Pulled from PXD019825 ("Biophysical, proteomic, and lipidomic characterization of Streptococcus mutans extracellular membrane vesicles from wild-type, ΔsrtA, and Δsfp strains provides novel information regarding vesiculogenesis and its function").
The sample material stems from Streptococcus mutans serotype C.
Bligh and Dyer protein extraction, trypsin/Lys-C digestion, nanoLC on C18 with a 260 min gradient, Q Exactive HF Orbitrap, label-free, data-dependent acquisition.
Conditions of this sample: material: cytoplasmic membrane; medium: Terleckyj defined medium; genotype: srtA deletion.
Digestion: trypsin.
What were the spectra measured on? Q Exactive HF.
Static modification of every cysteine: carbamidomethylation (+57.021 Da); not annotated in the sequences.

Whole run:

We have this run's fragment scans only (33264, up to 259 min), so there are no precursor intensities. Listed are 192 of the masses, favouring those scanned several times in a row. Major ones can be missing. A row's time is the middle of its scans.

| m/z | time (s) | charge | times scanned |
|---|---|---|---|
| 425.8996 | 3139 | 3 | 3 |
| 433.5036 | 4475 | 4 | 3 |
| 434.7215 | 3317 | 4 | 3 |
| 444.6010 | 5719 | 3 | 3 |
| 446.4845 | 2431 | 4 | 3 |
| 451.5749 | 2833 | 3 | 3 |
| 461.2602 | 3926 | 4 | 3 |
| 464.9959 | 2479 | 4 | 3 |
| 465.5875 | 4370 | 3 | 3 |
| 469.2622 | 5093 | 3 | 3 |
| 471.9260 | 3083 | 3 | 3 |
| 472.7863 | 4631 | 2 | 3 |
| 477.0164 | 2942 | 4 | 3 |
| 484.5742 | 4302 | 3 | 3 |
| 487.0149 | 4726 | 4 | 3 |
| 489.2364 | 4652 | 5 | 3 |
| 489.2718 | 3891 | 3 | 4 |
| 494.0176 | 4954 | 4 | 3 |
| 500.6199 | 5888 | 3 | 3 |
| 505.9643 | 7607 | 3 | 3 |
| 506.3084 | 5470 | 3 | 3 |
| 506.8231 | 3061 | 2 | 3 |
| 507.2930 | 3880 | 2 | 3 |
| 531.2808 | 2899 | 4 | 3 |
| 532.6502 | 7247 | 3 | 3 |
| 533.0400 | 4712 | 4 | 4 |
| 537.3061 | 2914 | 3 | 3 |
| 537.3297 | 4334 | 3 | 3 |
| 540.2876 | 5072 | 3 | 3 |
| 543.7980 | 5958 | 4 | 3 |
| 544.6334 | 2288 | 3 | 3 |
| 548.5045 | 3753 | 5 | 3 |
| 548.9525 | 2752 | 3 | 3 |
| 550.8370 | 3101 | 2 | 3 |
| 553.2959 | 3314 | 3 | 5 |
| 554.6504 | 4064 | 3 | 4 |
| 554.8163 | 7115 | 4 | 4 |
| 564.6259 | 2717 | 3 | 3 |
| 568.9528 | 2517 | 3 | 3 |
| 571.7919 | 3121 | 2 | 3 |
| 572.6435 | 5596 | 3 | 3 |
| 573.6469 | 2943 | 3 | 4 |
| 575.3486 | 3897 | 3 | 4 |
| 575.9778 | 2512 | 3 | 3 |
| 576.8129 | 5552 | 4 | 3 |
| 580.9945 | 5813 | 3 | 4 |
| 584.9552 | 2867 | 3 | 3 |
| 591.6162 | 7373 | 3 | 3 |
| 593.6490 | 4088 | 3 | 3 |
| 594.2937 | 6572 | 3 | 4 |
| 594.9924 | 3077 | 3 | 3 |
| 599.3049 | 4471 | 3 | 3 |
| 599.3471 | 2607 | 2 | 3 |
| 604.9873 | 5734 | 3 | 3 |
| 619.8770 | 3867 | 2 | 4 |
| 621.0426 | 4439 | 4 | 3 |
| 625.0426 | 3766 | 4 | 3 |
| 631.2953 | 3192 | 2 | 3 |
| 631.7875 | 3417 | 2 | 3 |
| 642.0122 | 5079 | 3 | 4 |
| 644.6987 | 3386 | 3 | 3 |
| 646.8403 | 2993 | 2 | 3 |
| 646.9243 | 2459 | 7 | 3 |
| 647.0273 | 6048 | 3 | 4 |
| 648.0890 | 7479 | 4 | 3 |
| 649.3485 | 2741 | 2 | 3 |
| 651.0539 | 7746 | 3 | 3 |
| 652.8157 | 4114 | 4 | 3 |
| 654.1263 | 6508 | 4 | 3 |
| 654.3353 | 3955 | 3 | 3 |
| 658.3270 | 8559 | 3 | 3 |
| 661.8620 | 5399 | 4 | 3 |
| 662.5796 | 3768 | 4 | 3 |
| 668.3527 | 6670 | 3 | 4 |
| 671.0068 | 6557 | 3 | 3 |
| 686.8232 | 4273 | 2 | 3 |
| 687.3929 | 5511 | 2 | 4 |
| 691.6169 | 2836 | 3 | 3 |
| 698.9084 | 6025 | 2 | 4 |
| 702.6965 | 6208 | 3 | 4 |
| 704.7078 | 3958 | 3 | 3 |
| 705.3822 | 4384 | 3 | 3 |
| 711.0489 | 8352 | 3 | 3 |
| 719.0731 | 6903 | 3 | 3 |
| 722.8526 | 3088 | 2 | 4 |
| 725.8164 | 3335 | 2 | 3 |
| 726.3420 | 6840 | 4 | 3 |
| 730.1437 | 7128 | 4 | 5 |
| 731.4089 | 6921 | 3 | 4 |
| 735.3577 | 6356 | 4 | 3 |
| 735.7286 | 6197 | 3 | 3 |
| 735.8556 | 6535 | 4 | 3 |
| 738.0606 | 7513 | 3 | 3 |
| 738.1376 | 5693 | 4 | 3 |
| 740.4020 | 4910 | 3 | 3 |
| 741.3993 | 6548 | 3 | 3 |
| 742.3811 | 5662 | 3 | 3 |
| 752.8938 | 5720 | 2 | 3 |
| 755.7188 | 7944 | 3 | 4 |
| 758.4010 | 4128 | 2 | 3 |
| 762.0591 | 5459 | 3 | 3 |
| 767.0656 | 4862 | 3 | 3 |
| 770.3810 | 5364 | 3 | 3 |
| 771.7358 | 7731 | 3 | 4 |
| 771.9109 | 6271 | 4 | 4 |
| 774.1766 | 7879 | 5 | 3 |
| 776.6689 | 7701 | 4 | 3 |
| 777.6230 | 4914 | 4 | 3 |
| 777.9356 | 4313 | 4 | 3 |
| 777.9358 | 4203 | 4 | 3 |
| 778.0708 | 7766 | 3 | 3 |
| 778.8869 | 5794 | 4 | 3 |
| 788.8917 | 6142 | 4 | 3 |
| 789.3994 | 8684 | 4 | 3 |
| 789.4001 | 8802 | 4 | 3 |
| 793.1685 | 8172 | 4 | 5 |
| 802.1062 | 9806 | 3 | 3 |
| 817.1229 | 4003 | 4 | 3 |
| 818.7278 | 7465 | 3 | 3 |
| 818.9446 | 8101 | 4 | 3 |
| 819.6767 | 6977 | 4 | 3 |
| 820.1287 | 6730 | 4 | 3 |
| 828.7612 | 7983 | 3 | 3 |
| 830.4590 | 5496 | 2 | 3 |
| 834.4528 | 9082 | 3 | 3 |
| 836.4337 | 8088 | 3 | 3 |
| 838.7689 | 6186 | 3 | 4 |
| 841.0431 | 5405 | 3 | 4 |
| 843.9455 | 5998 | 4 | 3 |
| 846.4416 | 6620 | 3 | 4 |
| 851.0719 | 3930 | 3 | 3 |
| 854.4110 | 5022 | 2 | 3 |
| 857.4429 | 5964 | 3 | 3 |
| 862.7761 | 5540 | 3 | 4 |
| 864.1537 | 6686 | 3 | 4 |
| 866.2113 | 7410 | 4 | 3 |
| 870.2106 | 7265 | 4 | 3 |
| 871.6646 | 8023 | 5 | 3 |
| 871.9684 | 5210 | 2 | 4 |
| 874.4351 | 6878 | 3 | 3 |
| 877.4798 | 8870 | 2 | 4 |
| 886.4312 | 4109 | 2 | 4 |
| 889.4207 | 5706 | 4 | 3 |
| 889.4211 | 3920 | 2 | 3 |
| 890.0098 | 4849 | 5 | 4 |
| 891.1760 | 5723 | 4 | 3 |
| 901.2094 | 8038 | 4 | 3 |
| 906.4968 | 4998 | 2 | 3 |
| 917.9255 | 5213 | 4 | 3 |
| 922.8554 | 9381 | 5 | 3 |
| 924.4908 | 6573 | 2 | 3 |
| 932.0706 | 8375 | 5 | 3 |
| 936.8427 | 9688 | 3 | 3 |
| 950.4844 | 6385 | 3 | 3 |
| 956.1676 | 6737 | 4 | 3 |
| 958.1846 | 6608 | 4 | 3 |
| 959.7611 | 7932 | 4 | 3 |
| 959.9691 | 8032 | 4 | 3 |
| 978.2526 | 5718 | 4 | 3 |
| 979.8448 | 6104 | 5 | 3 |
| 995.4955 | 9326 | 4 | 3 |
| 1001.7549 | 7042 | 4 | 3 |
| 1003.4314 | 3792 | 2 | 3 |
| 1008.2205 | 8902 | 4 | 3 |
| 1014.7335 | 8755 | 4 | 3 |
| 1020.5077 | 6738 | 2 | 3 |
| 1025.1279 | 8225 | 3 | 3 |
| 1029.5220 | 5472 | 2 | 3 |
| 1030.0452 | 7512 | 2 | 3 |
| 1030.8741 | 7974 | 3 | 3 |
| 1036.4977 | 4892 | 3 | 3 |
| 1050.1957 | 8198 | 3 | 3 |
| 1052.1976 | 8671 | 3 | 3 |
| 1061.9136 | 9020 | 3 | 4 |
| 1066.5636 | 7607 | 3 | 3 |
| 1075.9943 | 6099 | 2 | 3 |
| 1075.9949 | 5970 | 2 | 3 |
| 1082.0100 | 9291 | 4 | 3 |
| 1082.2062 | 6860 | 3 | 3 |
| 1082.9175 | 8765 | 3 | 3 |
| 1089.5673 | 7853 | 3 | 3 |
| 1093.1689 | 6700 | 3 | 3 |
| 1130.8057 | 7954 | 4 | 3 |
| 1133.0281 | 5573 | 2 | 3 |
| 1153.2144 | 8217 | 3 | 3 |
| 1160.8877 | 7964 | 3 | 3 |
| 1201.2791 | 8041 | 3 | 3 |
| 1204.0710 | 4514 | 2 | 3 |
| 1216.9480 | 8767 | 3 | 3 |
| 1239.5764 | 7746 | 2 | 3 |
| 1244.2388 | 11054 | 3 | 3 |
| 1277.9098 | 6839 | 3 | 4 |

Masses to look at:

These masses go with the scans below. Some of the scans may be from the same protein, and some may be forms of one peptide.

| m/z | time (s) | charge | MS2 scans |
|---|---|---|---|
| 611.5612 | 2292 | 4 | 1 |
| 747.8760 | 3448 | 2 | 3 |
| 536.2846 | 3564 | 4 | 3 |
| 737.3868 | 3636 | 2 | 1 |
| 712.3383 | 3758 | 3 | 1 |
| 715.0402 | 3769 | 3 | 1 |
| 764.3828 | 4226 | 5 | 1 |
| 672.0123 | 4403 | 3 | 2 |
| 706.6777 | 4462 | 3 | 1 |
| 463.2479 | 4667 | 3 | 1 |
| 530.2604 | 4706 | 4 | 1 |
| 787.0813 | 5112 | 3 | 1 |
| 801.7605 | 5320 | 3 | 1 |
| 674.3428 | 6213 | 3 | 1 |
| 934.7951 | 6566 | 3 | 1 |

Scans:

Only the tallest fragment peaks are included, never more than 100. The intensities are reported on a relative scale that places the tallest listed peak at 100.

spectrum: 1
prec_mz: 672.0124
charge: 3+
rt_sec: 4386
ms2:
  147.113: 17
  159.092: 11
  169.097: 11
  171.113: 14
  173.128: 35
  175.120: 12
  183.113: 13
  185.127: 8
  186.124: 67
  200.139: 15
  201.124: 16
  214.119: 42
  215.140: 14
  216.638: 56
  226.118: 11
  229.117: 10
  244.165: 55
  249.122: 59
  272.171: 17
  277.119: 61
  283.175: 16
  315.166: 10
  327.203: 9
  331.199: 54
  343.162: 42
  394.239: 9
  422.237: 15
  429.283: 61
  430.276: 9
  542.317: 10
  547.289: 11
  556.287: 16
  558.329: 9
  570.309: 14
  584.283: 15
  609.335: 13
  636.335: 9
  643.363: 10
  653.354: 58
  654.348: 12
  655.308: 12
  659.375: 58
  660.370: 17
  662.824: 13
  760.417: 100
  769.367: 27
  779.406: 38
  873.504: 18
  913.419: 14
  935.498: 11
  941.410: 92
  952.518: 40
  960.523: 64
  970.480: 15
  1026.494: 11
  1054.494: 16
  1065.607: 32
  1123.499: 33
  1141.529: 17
Annotation:
mz,ion
147.11,y1
244.17,y2
331.20,y3
558.33,y5
659.38,y6
760.42,y7
873.50,y8
960.52,y9
229.12,b2
584.28,b5
655.31,b6
769.37,b7
941.41,b9
1054.49,b10
1141.53,b11
1123.50,b11-H2O
201.12,a2
556.29,a5
913.42,a9
1026.49,a10
315.17,internal QVS
Match: LDFAHANDGISLTTQVSPK
Match confidence: 99%

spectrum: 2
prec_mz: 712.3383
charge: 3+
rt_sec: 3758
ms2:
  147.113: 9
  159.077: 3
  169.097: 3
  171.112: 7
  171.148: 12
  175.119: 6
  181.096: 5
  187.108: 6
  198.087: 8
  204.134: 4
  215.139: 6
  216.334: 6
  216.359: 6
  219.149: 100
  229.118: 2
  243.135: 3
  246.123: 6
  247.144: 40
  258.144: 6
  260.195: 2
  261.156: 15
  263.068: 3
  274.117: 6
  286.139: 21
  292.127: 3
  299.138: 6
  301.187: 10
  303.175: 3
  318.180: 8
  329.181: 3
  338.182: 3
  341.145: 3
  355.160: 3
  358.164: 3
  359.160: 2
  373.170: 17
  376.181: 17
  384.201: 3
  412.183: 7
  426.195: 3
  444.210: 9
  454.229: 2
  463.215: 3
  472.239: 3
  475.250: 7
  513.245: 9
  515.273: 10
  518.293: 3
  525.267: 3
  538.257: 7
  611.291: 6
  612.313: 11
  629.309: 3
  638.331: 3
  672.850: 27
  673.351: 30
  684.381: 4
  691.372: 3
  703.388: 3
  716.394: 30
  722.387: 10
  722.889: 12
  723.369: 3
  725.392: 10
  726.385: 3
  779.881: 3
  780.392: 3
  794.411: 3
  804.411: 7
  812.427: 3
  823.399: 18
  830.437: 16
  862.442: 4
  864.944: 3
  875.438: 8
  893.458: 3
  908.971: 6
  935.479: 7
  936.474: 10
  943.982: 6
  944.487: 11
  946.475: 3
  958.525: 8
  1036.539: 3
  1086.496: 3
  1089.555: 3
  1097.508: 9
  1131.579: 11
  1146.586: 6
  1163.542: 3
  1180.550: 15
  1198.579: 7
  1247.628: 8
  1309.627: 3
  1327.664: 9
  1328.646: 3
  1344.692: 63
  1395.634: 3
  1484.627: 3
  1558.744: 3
Annotation:
mz,ion
147.11,y1
261.16,y2
376.18,y3
475.25,y4
804.41,y7
875.44,y8
946.48,y9
247.14,b2
384.20,b3
513.25,b4
612.31,b5
725.39,b6
812.43,b7
359.16,y3-NH3
794.41,b7-H2O
219.15,a2
Match: VFHEVLSM(+15.99)DDAATDLVN(+0.98)NK
Match confidence: 95%

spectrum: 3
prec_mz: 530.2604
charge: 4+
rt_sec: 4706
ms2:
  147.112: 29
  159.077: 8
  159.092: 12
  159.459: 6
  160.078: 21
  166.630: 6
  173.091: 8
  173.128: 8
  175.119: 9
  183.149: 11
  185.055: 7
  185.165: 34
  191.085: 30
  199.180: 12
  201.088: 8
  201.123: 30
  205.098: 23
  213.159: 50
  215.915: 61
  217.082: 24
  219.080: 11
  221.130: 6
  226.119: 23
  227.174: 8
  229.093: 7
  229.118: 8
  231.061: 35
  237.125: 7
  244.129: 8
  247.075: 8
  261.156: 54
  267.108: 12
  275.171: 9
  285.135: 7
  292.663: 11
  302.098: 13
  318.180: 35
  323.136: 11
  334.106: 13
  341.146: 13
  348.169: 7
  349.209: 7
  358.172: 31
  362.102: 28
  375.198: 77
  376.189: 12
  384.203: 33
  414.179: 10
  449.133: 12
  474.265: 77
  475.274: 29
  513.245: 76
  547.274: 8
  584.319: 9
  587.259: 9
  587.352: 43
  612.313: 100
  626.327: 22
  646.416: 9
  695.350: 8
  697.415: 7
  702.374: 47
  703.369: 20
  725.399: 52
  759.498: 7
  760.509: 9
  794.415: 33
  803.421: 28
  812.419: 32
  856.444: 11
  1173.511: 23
Relative to scan 2, this peptide measures about 16.98 Da lighter. Recurring here: that scan's b3, b4, b5, b6, b7, y1 and y2.
Annotation:
mz,ion
147.11,y1
261.16,y2
375.20,y3
474.27,y4
587.35,y5
702.37,y6
803.42,y7
384.20,b3
513.25,b4
612.31,b5
725.40,b6
812.42,b7
1173.51,b10
587.26,b10^2
244.13,y2-NH3
358.17,y3-NH3
856.44,y8-H2O
794.42,b7-H2O
584.32,a5
173.09,internal AT
173.13,internal LS-CO
185.17,internal VL-CO
191.09,internal SM-CO
201.12,internal LS
213.16,internal VL
217.08,internal TD
219.08,internal SM
229.09,internal NN
229.12,internal EV
231.06,internal DD
247.08,internal MD
267.11,internal HE
285.14,internal FH
302.10,internal DDA
334.11,internal SMD
362.10,internal MDD
414.18,internal FHE
449.13,internal SMDD
Match: VFHEVLSMDDAATDLVNNK
Match confidence: 99%

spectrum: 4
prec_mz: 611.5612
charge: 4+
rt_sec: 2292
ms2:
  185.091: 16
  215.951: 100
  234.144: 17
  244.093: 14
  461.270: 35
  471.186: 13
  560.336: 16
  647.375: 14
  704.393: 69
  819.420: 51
Annotation:
mz,ion
234.14,y2
461.27,y4
560.34,y5
647.38,y6
704.39,y7
819.42,y8
471.19,b5-NH3
185.09,internal SP
244.09,internal NE
Match: QTGNSPVHKGVYLNEDGSVNLSK
Match confidence: 90%

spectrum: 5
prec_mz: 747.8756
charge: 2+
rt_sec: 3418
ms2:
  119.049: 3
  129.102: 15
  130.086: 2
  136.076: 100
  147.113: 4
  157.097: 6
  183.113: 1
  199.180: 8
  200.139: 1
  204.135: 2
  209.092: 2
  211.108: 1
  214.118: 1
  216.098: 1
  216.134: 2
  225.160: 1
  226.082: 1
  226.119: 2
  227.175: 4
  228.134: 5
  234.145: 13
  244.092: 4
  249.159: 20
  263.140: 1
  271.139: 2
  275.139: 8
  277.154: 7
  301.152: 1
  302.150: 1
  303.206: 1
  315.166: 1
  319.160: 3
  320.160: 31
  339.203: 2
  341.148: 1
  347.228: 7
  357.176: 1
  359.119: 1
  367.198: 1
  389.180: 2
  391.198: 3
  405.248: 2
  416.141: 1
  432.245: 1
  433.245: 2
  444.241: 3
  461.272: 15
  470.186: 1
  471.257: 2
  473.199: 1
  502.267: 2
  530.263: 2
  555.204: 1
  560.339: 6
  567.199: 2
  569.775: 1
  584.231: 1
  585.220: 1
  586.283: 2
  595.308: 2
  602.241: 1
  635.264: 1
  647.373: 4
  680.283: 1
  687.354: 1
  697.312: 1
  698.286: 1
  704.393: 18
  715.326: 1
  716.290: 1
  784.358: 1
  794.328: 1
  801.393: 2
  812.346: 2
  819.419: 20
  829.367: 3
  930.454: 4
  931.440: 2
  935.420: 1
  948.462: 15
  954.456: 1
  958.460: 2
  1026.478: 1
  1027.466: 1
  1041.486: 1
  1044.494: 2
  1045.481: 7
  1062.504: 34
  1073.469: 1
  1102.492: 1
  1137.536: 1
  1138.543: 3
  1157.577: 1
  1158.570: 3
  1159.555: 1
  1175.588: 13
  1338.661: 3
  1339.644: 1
Relative to scan 4, this peptide measures about 948.48 Da lighter. Shared peaks include scan 4's y2, y4, y5, y6, y7 and y8.
Annotation:
mz,ion
147.11,y1
234.15,y2
347.23,y3
461.27,y4
560.34,y5
647.37,y6
704.39,y7
819.42,y8
948.46,y9
1062.50,y10
1175.59,y11
1338.66,y12
157.10,b2
320.16,b3
433.25,b4
130.09,y1-NH3
216.13,y2-H2O
444.24,y4-NH3
930.45,y9-H2O
931.44,y9-NH3
1044.49,y10-H2O
1045.48,y10-NH3
1157.58,y11-H2O
1158.57,y11-NH3
302.15,b3-H2O
530.26,b5-NH3
129.10,a2
405.25,a4
200.14,internal LN-CO
214.12,internal VN
216.10,internal NE-CO
226.08,internal NE-H2O
228.13,internal LN
244.09,internal NE
249.16,internal YL-CO
263.14,internal VY
277.15,internal YL
301.15,internal SVN
315.17,internal NLS
357.18,internal LNE
359.12,internal NED
391.20,internal YLN
416.14,internal NEDG
136.08,Y immonium
Match: GVYLNEDGSVNLSK
Match confidence: 99%

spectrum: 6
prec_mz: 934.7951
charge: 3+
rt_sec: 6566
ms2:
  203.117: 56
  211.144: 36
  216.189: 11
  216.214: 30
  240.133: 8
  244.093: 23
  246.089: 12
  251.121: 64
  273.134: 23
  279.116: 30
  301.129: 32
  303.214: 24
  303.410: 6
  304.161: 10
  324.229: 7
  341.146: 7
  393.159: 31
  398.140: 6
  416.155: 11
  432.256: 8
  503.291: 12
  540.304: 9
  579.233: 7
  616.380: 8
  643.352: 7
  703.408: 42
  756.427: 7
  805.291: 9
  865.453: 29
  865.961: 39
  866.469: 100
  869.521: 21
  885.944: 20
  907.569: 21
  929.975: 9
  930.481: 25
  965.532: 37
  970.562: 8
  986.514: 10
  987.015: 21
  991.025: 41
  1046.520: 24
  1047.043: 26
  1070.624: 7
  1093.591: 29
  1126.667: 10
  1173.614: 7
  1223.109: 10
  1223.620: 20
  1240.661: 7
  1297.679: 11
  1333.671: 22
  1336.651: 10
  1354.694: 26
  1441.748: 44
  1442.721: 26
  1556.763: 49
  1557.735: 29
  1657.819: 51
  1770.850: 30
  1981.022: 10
Annotation:
mz,ion
303.21,y2
432.26,y3
503.29,y4
616.38,y5
703.41,y6
866.47,y7
965.53,y8
1093.59,y9
1240.66,y10
1297.68,y11
1354.69,y12
1441.75,y13
1556.76,y14
1657.82,y15
885.94,y16^2
1981.02,y18
991.03,y18^2
279.12,b2
393.16,b3
579.23,b4
1223.62,y10-NH3
1046.52,y19-NH3^2
805.29,b6-NH3
251.12,a2
211.14,internal PI
244.09,internal DQ
246.09,internal MN
273.13,internal NW-CO
301.13,internal NW
324.23,internal PIL
341.15,internal DQP
416.16,internal NWD
540.30,internal PILTD
Match: FMNWDQPILTDSGGFQVYSLAEKR
Match confidence: 90%

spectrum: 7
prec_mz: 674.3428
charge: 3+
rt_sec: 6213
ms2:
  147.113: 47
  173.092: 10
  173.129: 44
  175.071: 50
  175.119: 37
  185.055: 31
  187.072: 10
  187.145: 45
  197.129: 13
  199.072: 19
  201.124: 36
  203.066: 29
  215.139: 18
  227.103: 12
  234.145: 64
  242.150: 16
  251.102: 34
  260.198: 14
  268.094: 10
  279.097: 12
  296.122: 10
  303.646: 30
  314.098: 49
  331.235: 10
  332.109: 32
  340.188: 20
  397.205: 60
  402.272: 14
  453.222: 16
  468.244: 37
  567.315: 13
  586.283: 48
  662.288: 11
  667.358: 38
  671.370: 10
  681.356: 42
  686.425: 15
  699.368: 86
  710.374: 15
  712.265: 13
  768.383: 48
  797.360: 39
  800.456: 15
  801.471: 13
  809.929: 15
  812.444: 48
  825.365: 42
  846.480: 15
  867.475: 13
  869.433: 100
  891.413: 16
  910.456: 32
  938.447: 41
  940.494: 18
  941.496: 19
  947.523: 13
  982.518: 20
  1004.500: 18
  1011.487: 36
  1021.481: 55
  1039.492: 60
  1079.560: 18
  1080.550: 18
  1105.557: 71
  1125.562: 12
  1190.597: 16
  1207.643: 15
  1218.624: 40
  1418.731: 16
Annotation: none
Match: unknown

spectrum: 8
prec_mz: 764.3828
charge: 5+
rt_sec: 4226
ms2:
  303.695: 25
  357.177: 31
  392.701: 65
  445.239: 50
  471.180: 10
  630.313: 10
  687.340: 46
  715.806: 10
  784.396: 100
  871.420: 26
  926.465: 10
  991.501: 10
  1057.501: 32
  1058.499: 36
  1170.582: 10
Annotation:
mz,ion
445.24,y4
630.31,y6
687.34,y7
784.40,y8
392.70,y8^2
871.42,y9
471.18,b5-NH3
357.18,internal LNE
Match: QTGNSPVHKGVYLNEDGSVNLSKVEFFSPGANPSNK
Match confidence: 60%

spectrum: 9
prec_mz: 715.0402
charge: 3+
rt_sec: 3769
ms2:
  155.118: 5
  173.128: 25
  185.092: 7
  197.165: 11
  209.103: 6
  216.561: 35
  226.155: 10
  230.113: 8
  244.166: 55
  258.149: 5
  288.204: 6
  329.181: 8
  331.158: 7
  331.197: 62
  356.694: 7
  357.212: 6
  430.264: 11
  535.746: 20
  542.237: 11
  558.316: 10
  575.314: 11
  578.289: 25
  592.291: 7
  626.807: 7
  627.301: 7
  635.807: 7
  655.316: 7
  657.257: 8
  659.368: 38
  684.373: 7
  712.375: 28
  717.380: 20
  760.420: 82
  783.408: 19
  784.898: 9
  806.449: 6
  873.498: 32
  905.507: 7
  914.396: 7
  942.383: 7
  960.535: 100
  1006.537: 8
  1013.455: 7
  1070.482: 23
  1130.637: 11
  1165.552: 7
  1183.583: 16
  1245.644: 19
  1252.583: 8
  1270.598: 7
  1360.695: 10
Against scan 1, the neutral mass is about 129.08 Da heavier. The peaks in common include scan 1's y2, y3, y5, y6, y7, y8 and y9. Moved by the same mass: scan 1's b9 to 1070.48 (b10 here), b10 to 1183.58 (b11 here), b11 to 1270.60 (b12 here).
Annotation:
mz,ion
244.17,y2
331.20,y3
430.26,y4
558.32,y5
659.37,y6
760.42,y7
873.50,y8
960.54,y9
1130.64,y11
1245.64,y12
1360.70,y13
784.90,y15^2
357.21,b3
575.31,b5
712.38,b6
356.69,b6^2
783.41,b7
1013.46,b9
1070.48,b10
535.75,b10^2
1183.58,b11
592.29,b11^2
1270.60,b12
635.81,b12^2
226.16,y2-H2O
1165.55,b11-H2O
1252.58,b12-H2O
626.81,b12-H2O^2
627.30,b12-NH3^2
185.09,internal SP
209.10,internal AH
230.11,internal TQ
329.18,internal TQV
331.16,internal TTQ
Match: KLDFAHAN(+0.98)DGISLTTQVSPK
Match confidence: 95%

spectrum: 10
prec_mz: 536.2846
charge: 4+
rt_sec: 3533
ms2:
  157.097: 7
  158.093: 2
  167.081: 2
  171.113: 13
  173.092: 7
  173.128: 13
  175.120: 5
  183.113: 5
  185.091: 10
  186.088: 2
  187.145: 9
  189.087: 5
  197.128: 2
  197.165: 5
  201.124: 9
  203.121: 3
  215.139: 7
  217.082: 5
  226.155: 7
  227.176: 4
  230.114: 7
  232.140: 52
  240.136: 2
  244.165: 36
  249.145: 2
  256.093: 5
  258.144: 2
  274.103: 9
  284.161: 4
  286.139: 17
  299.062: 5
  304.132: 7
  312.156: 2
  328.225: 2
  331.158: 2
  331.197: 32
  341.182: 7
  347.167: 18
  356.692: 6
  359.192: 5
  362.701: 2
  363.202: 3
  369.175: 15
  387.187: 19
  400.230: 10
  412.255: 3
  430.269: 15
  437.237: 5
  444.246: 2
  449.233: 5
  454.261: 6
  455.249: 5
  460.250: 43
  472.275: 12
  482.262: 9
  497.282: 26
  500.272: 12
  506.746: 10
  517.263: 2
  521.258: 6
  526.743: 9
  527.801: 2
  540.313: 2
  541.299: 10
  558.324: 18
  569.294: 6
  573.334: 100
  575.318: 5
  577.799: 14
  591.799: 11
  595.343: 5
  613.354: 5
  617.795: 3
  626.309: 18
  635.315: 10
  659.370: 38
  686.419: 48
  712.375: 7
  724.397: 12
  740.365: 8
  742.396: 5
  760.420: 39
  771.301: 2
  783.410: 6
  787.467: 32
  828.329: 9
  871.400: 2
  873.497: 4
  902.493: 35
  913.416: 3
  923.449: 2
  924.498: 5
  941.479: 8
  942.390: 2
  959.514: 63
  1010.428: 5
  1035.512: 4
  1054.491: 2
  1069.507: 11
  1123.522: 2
Compared with scan 9, the neutral mass is about 0.99 Da lighter. The peaks in common include scan 9's b7, y2, y3, y4, y5, y6, y7 and y8. Moved by the same mass, divided by the ion's charge: scan 9's b10 to 1069.51, b11^2 to 591.80, b12^2 to 635.32.
Annotation:
mz,ion
244.17,y2
331.20,y3
430.27,y4
558.32,y5
659.37,y6
760.42,y7
873.50,y8
575.32,b5
712.38,b6
356.69,b6^2
783.41,b7
449.23,b8^2
506.75,b9^2
1069.51,b10
591.80,b11^2
635.32,b12^2
226.16,y2-H2O
157.10,y3-H2O^2
412.26,y4-H2O
540.31,y5-H2O
541.30,y5-NH3
526.74,b10-NH3^2
626.31,b12-H2O^2
941.48,b18-NH3^2
240.14,internal GIS-H2O
258.14,internal GIS
284.16,internal VSP
444.25,internal LTTQ
Match: KLDFAHANDGISLTTQVSPK
Match confidence: 99%
Further peaks fit a co-eluting peptide: LGDTLLIDGR (2+), giving b2 171.11, y1 175.12, y2 232.14, b3 286.14, y3 347.17, b4 387.19, y4 460.25, b5 500.27, y5 573.33, b6 613.35, y6 686.42, y7 787.47, y8 902.49, y9 959.51

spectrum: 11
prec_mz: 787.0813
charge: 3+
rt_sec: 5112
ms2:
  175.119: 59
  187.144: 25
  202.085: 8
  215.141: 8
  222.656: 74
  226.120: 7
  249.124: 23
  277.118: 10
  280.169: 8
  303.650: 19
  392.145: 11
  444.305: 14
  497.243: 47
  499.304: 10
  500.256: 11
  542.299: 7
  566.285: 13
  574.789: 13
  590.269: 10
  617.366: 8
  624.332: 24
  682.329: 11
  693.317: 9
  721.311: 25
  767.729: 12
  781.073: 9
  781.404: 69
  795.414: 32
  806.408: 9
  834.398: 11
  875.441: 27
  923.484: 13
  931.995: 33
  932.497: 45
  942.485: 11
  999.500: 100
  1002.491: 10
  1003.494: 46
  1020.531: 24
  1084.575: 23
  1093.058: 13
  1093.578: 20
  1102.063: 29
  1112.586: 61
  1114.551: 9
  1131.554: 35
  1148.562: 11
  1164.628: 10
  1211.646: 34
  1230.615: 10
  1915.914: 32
Annotation:
mz,ion
175.12,y1
444.31,y3
222.66,y3^2
280.17,y4^2
1020.53,y9
1148.56,y10
574.79,y10^2
624.33,y11^2
932.00,y17^2
1102.06,y20^2
497.24,b4
249.12,b4^2
682.33,b6
795.41,b7
942.49,b8
999.50,b9
500.26,b9^2
1112.59,b10
1211.65,b11
1915.91,b18
1093.06,b20^2
542.30,y4-NH3
875.44,y7-NH3
1003.49,y9-NH3
1131.55,y10-NH3
566.29,y10-NH3^2
1230.62,y11-NH3
923.48,y17-NH3^2
781.07,precursor-H2O^3
781.40,precursor-NH3^3
226.12,internal PQ
277.12,internal FE
392.15,internal FED
932.50,y17^2+i
Match: RPQDQGLFGIVQGAGFEDLRR
Match confidence: 99%

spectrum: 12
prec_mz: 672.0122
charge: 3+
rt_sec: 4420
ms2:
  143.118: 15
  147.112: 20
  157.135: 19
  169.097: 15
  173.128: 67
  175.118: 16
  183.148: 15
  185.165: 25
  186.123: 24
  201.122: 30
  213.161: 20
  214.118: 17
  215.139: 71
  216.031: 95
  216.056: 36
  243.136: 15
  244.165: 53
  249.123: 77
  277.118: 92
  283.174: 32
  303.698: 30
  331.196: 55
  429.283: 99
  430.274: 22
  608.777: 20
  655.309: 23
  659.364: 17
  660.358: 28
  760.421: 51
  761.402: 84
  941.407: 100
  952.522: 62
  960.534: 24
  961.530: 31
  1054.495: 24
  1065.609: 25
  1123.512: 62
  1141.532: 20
The same precursor as scan 1. The peaks in common include scan 1's b10, b11, y1, y2, y3, y6, y7 and y9.
Annotation:
mz,ion
147.11,y1
244.17,y2
331.20,y3
430.27,y4
659.36,y6
760.42,y7
960.53,y9
655.31,b6
941.41,b9
1054.50,b10
1141.53,b11
1123.51,b11-H2O
201.12,a2
Match: LDFAHANDGISLTTQVSPK
Match confidence: 99%

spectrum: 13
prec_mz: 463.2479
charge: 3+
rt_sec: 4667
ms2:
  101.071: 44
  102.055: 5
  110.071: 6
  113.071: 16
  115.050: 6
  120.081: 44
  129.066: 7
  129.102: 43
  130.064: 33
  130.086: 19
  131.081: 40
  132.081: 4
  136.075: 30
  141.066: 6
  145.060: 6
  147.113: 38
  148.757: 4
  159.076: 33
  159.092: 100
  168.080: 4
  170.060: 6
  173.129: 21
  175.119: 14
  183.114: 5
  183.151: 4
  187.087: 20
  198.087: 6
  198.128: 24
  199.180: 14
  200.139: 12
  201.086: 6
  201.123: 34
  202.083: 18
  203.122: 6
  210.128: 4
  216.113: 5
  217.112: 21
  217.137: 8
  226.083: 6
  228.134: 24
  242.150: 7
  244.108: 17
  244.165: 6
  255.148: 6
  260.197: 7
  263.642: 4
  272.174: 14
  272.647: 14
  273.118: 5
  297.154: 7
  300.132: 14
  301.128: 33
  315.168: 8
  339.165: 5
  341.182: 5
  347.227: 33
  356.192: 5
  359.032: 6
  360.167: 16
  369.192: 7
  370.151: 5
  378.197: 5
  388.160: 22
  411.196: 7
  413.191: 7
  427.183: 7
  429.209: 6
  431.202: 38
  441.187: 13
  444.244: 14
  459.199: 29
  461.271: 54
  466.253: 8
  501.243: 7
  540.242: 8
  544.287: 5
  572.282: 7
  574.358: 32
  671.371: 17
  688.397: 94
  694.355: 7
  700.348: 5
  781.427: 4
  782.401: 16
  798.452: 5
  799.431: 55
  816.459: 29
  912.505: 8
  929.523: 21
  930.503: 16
Annotation:
mz,ion
147.11,y1
260.20,y2
347.23,y3
461.27,y4
574.36,y5
688.40,y6
816.46,y7
159.08,b2
273.12,b4
459.20,b5
572.28,b6
700.35,b7
129.10,y1-H2O
130.09,y1-NH3
444.24,y4-NH3
671.37,y6-NH3
798.45,y7-H2O
799.43,y7-NH3
912.51,y8-NH3
141.07,b2-H2O
198.09,b3-H2O
441.19,b5-H2O
131.08,a2
431.20,a5
544.29,a6
115.05,internal GG
145.06,internal SG
173.13,internal SL-CO
183.11,internal SL-H2O
200.14,internal NL-CO
201.12,internal SL
202.08,internal NS
216.11,internal GW-CO
228.13,internal NL
242.15,internal LQ
244.11,internal GW
297.15,internal LNS-H2O
301.13,internal GGW
315.17,internal LNS
356.19,internal LQN
388.16,internal SGGW
429.21,internal NLNS
101.07,Q immonium
159.09,W immonium
Match: ASGGWLQNLNSLK
Match confidence: 99%

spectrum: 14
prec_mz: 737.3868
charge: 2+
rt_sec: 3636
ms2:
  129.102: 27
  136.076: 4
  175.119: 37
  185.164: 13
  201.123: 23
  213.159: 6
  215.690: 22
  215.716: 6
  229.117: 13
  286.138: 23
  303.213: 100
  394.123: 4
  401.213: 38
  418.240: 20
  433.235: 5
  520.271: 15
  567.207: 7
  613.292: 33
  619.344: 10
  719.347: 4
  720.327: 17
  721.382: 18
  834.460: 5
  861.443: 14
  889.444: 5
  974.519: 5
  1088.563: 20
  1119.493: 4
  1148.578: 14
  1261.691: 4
Annotation: none
Match: no peptide assigned

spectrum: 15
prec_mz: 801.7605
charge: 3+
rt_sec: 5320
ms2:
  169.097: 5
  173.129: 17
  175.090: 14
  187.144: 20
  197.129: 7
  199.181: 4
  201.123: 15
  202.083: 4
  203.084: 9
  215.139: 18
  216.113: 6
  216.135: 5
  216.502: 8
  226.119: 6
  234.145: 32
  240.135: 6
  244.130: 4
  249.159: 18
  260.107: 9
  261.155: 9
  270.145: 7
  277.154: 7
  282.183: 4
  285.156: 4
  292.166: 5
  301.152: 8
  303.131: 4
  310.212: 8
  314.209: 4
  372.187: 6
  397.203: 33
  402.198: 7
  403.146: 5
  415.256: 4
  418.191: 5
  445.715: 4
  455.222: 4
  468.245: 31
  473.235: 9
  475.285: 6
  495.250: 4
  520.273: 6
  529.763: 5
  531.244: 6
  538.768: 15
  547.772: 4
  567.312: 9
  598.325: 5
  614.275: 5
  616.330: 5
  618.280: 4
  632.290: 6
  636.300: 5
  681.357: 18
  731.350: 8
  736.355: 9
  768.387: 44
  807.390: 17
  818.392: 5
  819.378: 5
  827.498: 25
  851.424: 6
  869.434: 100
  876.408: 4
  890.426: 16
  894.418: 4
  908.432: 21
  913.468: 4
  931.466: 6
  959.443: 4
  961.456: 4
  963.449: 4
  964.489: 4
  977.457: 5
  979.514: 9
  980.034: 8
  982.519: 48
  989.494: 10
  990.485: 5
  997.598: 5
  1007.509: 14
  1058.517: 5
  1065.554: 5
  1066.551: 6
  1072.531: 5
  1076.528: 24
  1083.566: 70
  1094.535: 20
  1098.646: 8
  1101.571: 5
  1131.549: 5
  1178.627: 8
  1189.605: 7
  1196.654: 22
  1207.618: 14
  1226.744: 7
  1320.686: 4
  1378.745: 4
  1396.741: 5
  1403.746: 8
Annotation:
mz,ion
234.15,y2
397.20,y3
468.25,y4
567.31,y5
681.36,y6
768.39,y7
869.43,y8
982.52,y9
1083.57,y10
1196.65,y11
277.15,b2
520.27,b4
736.36,b6
807.39,b7
908.43,b8
1007.51,b9
1094.54,b10
547.77,b10^2
1207.62,b11
216.14,y2-H2O
851.42,y8-H2O
1065.55,y10-H2O
1066.55,y10-NH3
1178.63,y11-H2O
1378.75,y13-H2O
890.43,b8-H2O
445.72,b8-H2O^2
989.49,b9-H2O
990.49,b9-NH3
495.25,b9-H2O^2
1076.53,b10-H2O
538.77,b10-H2O^2
1189.61,b11-H2O
1403.75,b13-H2O
249.16,a2
979.51,a9
173.13,internal TV-CO
187.14,internal LT-CO
197.13,internal LT-H2O
201.12,internal TV
202.08,internal SN
215.14,internal LT
244.13,internal KD
285.16,internal NVA
292.17,internal YK
301.15,internal SNV
303.13,internal TSN
314.21,internal SLL
372.19,internal SNVA
402.20,internal TSNV
403.15,internal DSEA
415.26,internal SLLT
Match: LYKDSEATVSLLTITSNVAYSK
Match confidence: 99%
Further peaks fit a co-eluting peptide: MAGWGEDTSEIKTGIPAALTLNK (3+), giving b2 203.08, b3 260.11, y2 261.16, y4 475.29, y8 827.50, y10 997.60, y11 1098.65, y12 1226.74

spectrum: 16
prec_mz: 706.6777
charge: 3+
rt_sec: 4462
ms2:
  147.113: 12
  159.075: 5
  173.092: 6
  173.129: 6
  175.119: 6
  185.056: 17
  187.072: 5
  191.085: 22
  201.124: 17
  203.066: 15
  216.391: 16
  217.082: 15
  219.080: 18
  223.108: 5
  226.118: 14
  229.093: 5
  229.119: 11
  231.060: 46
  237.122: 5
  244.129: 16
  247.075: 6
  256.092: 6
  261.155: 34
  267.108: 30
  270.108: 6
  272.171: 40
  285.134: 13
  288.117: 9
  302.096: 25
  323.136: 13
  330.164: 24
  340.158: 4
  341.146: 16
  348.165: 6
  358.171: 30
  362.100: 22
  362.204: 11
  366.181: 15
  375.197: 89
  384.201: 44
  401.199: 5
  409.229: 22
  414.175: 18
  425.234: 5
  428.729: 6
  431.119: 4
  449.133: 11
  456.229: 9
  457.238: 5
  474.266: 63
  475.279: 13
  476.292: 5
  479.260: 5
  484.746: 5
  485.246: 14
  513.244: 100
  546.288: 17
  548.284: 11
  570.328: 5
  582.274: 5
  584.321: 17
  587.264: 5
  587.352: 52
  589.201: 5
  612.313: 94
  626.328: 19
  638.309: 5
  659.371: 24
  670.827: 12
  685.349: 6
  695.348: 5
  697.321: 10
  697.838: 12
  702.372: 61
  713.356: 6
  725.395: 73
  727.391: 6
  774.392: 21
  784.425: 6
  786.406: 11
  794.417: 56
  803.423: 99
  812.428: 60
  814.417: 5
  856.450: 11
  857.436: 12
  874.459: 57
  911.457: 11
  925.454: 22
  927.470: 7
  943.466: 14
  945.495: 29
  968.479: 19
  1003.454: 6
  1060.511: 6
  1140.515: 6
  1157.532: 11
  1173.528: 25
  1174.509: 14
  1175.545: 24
The same neutral mass as scan 3, in a different charge state, but 4 min earlier. Shared peaks include that scan's b10^2, y1, y2, y3, y4, y5, y6 and y7.
Annotation:
mz,ion
147.11,y1
261.16,y2
375.20,y3
474.27,y4
587.35,y5
702.37,y6
803.42,y7
874.46,y8
945.50,y9
1175.55,y11
697.32,y13^2
384.20,b3
513.24,b4
612.31,b5
725.40,b6
812.43,b7
943.47,b8
1173.53,b10
587.26,b10^2
244.13,y2-NH3
358.17,y3-NH3
457.24,y4-NH3
570.33,y5-NH3
685.35,y6-NH3
856.45,y8-H2O
857.44,y8-NH3
428.73,y8-H2O^2
1157.53,y11-H2O
794.42,b7-H2O
925.45,b8-H2O
485.25,a4
584.32,a5
159.08,internal DA-CO
173.09,internal AT
173.13,internal LS-CO
187.07,internal DA
191.09,internal SM-CO
201.12,internal LS
203.07,internal DD-CO
217.08,internal TD
219.08,internal SM
229.09,internal NN
229.12,internal EV
231.06,internal DD
247.08,internal MD
267.11,internal HE
270.11,internal ATD-H2O
285.13,internal FH
288.12,internal ATD
302.10,internal DDA
330.16,internal TDL
362.10,internal MDD
401.20,internal ATDL
414.18,internal FHE
449.13,internal SMDD
479.26,internal HEVL
Match: VFHEVLSMDDAATDLVNNK
Match confidence: 99%

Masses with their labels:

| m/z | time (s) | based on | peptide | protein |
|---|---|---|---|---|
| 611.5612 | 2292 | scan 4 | QTGNSPVHKGVYLNEDGSVNLSK | pfl |
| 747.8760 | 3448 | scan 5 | GVYLNEDGSVNLSK | pfl |
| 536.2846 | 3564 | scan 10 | KLDFAHANDGISLTTQVSPK | pfl |
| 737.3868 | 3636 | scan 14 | unlabelled | - |
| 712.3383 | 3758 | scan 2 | VFHEVLSM(+15.99)DDAATDLVN(+0.98)NK | pfl |
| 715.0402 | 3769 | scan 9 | KLDFAHAN(+0.98)DGISLTTQVSPK | pfl |
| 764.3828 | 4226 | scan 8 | QTGNSPVHKGVYLNEDGSVNLSKVEFFSPGANPSNK (uncertain) | pfl, if the peptide is right |
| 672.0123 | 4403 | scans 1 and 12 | LDFAHANDGISLTTQVSPK | pfl |
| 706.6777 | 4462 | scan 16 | VFHEVLSMDDAATDLVNNK | pfl |
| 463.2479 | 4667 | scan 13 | ASGGWLQNLNSLK | pfl |
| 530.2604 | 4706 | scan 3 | VFHEVLSMDDAATDLVNNK | pfl |
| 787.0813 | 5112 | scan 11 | RPQDQGLFGIVQGAGFEDLRR | tgt |
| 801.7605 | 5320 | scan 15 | LYKDSEATVSLLTITSNVAYSK | pfl |
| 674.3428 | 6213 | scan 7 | unlabelled | - |
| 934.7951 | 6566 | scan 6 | FMNWDQPILTDSGGFQVYSLAEKR | tgt |

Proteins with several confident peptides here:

- Scans 1, 2, 3, 4, 5, 9, 10, 12, 13, 15 and 16: 7 peptides of Formate acetyltransferase (pfl, Q59934). These scans cover residues 593-637, 651-683 and 757-775 of its 775 residues. Scan 8 may belong here too.
- Scans 6 and 11: 2 peptides of Queuine tRNA-ribosyltransferase (tgt, Q8DVZ3). These scans cover residues 86-109 and 182-202 of its 380 residues.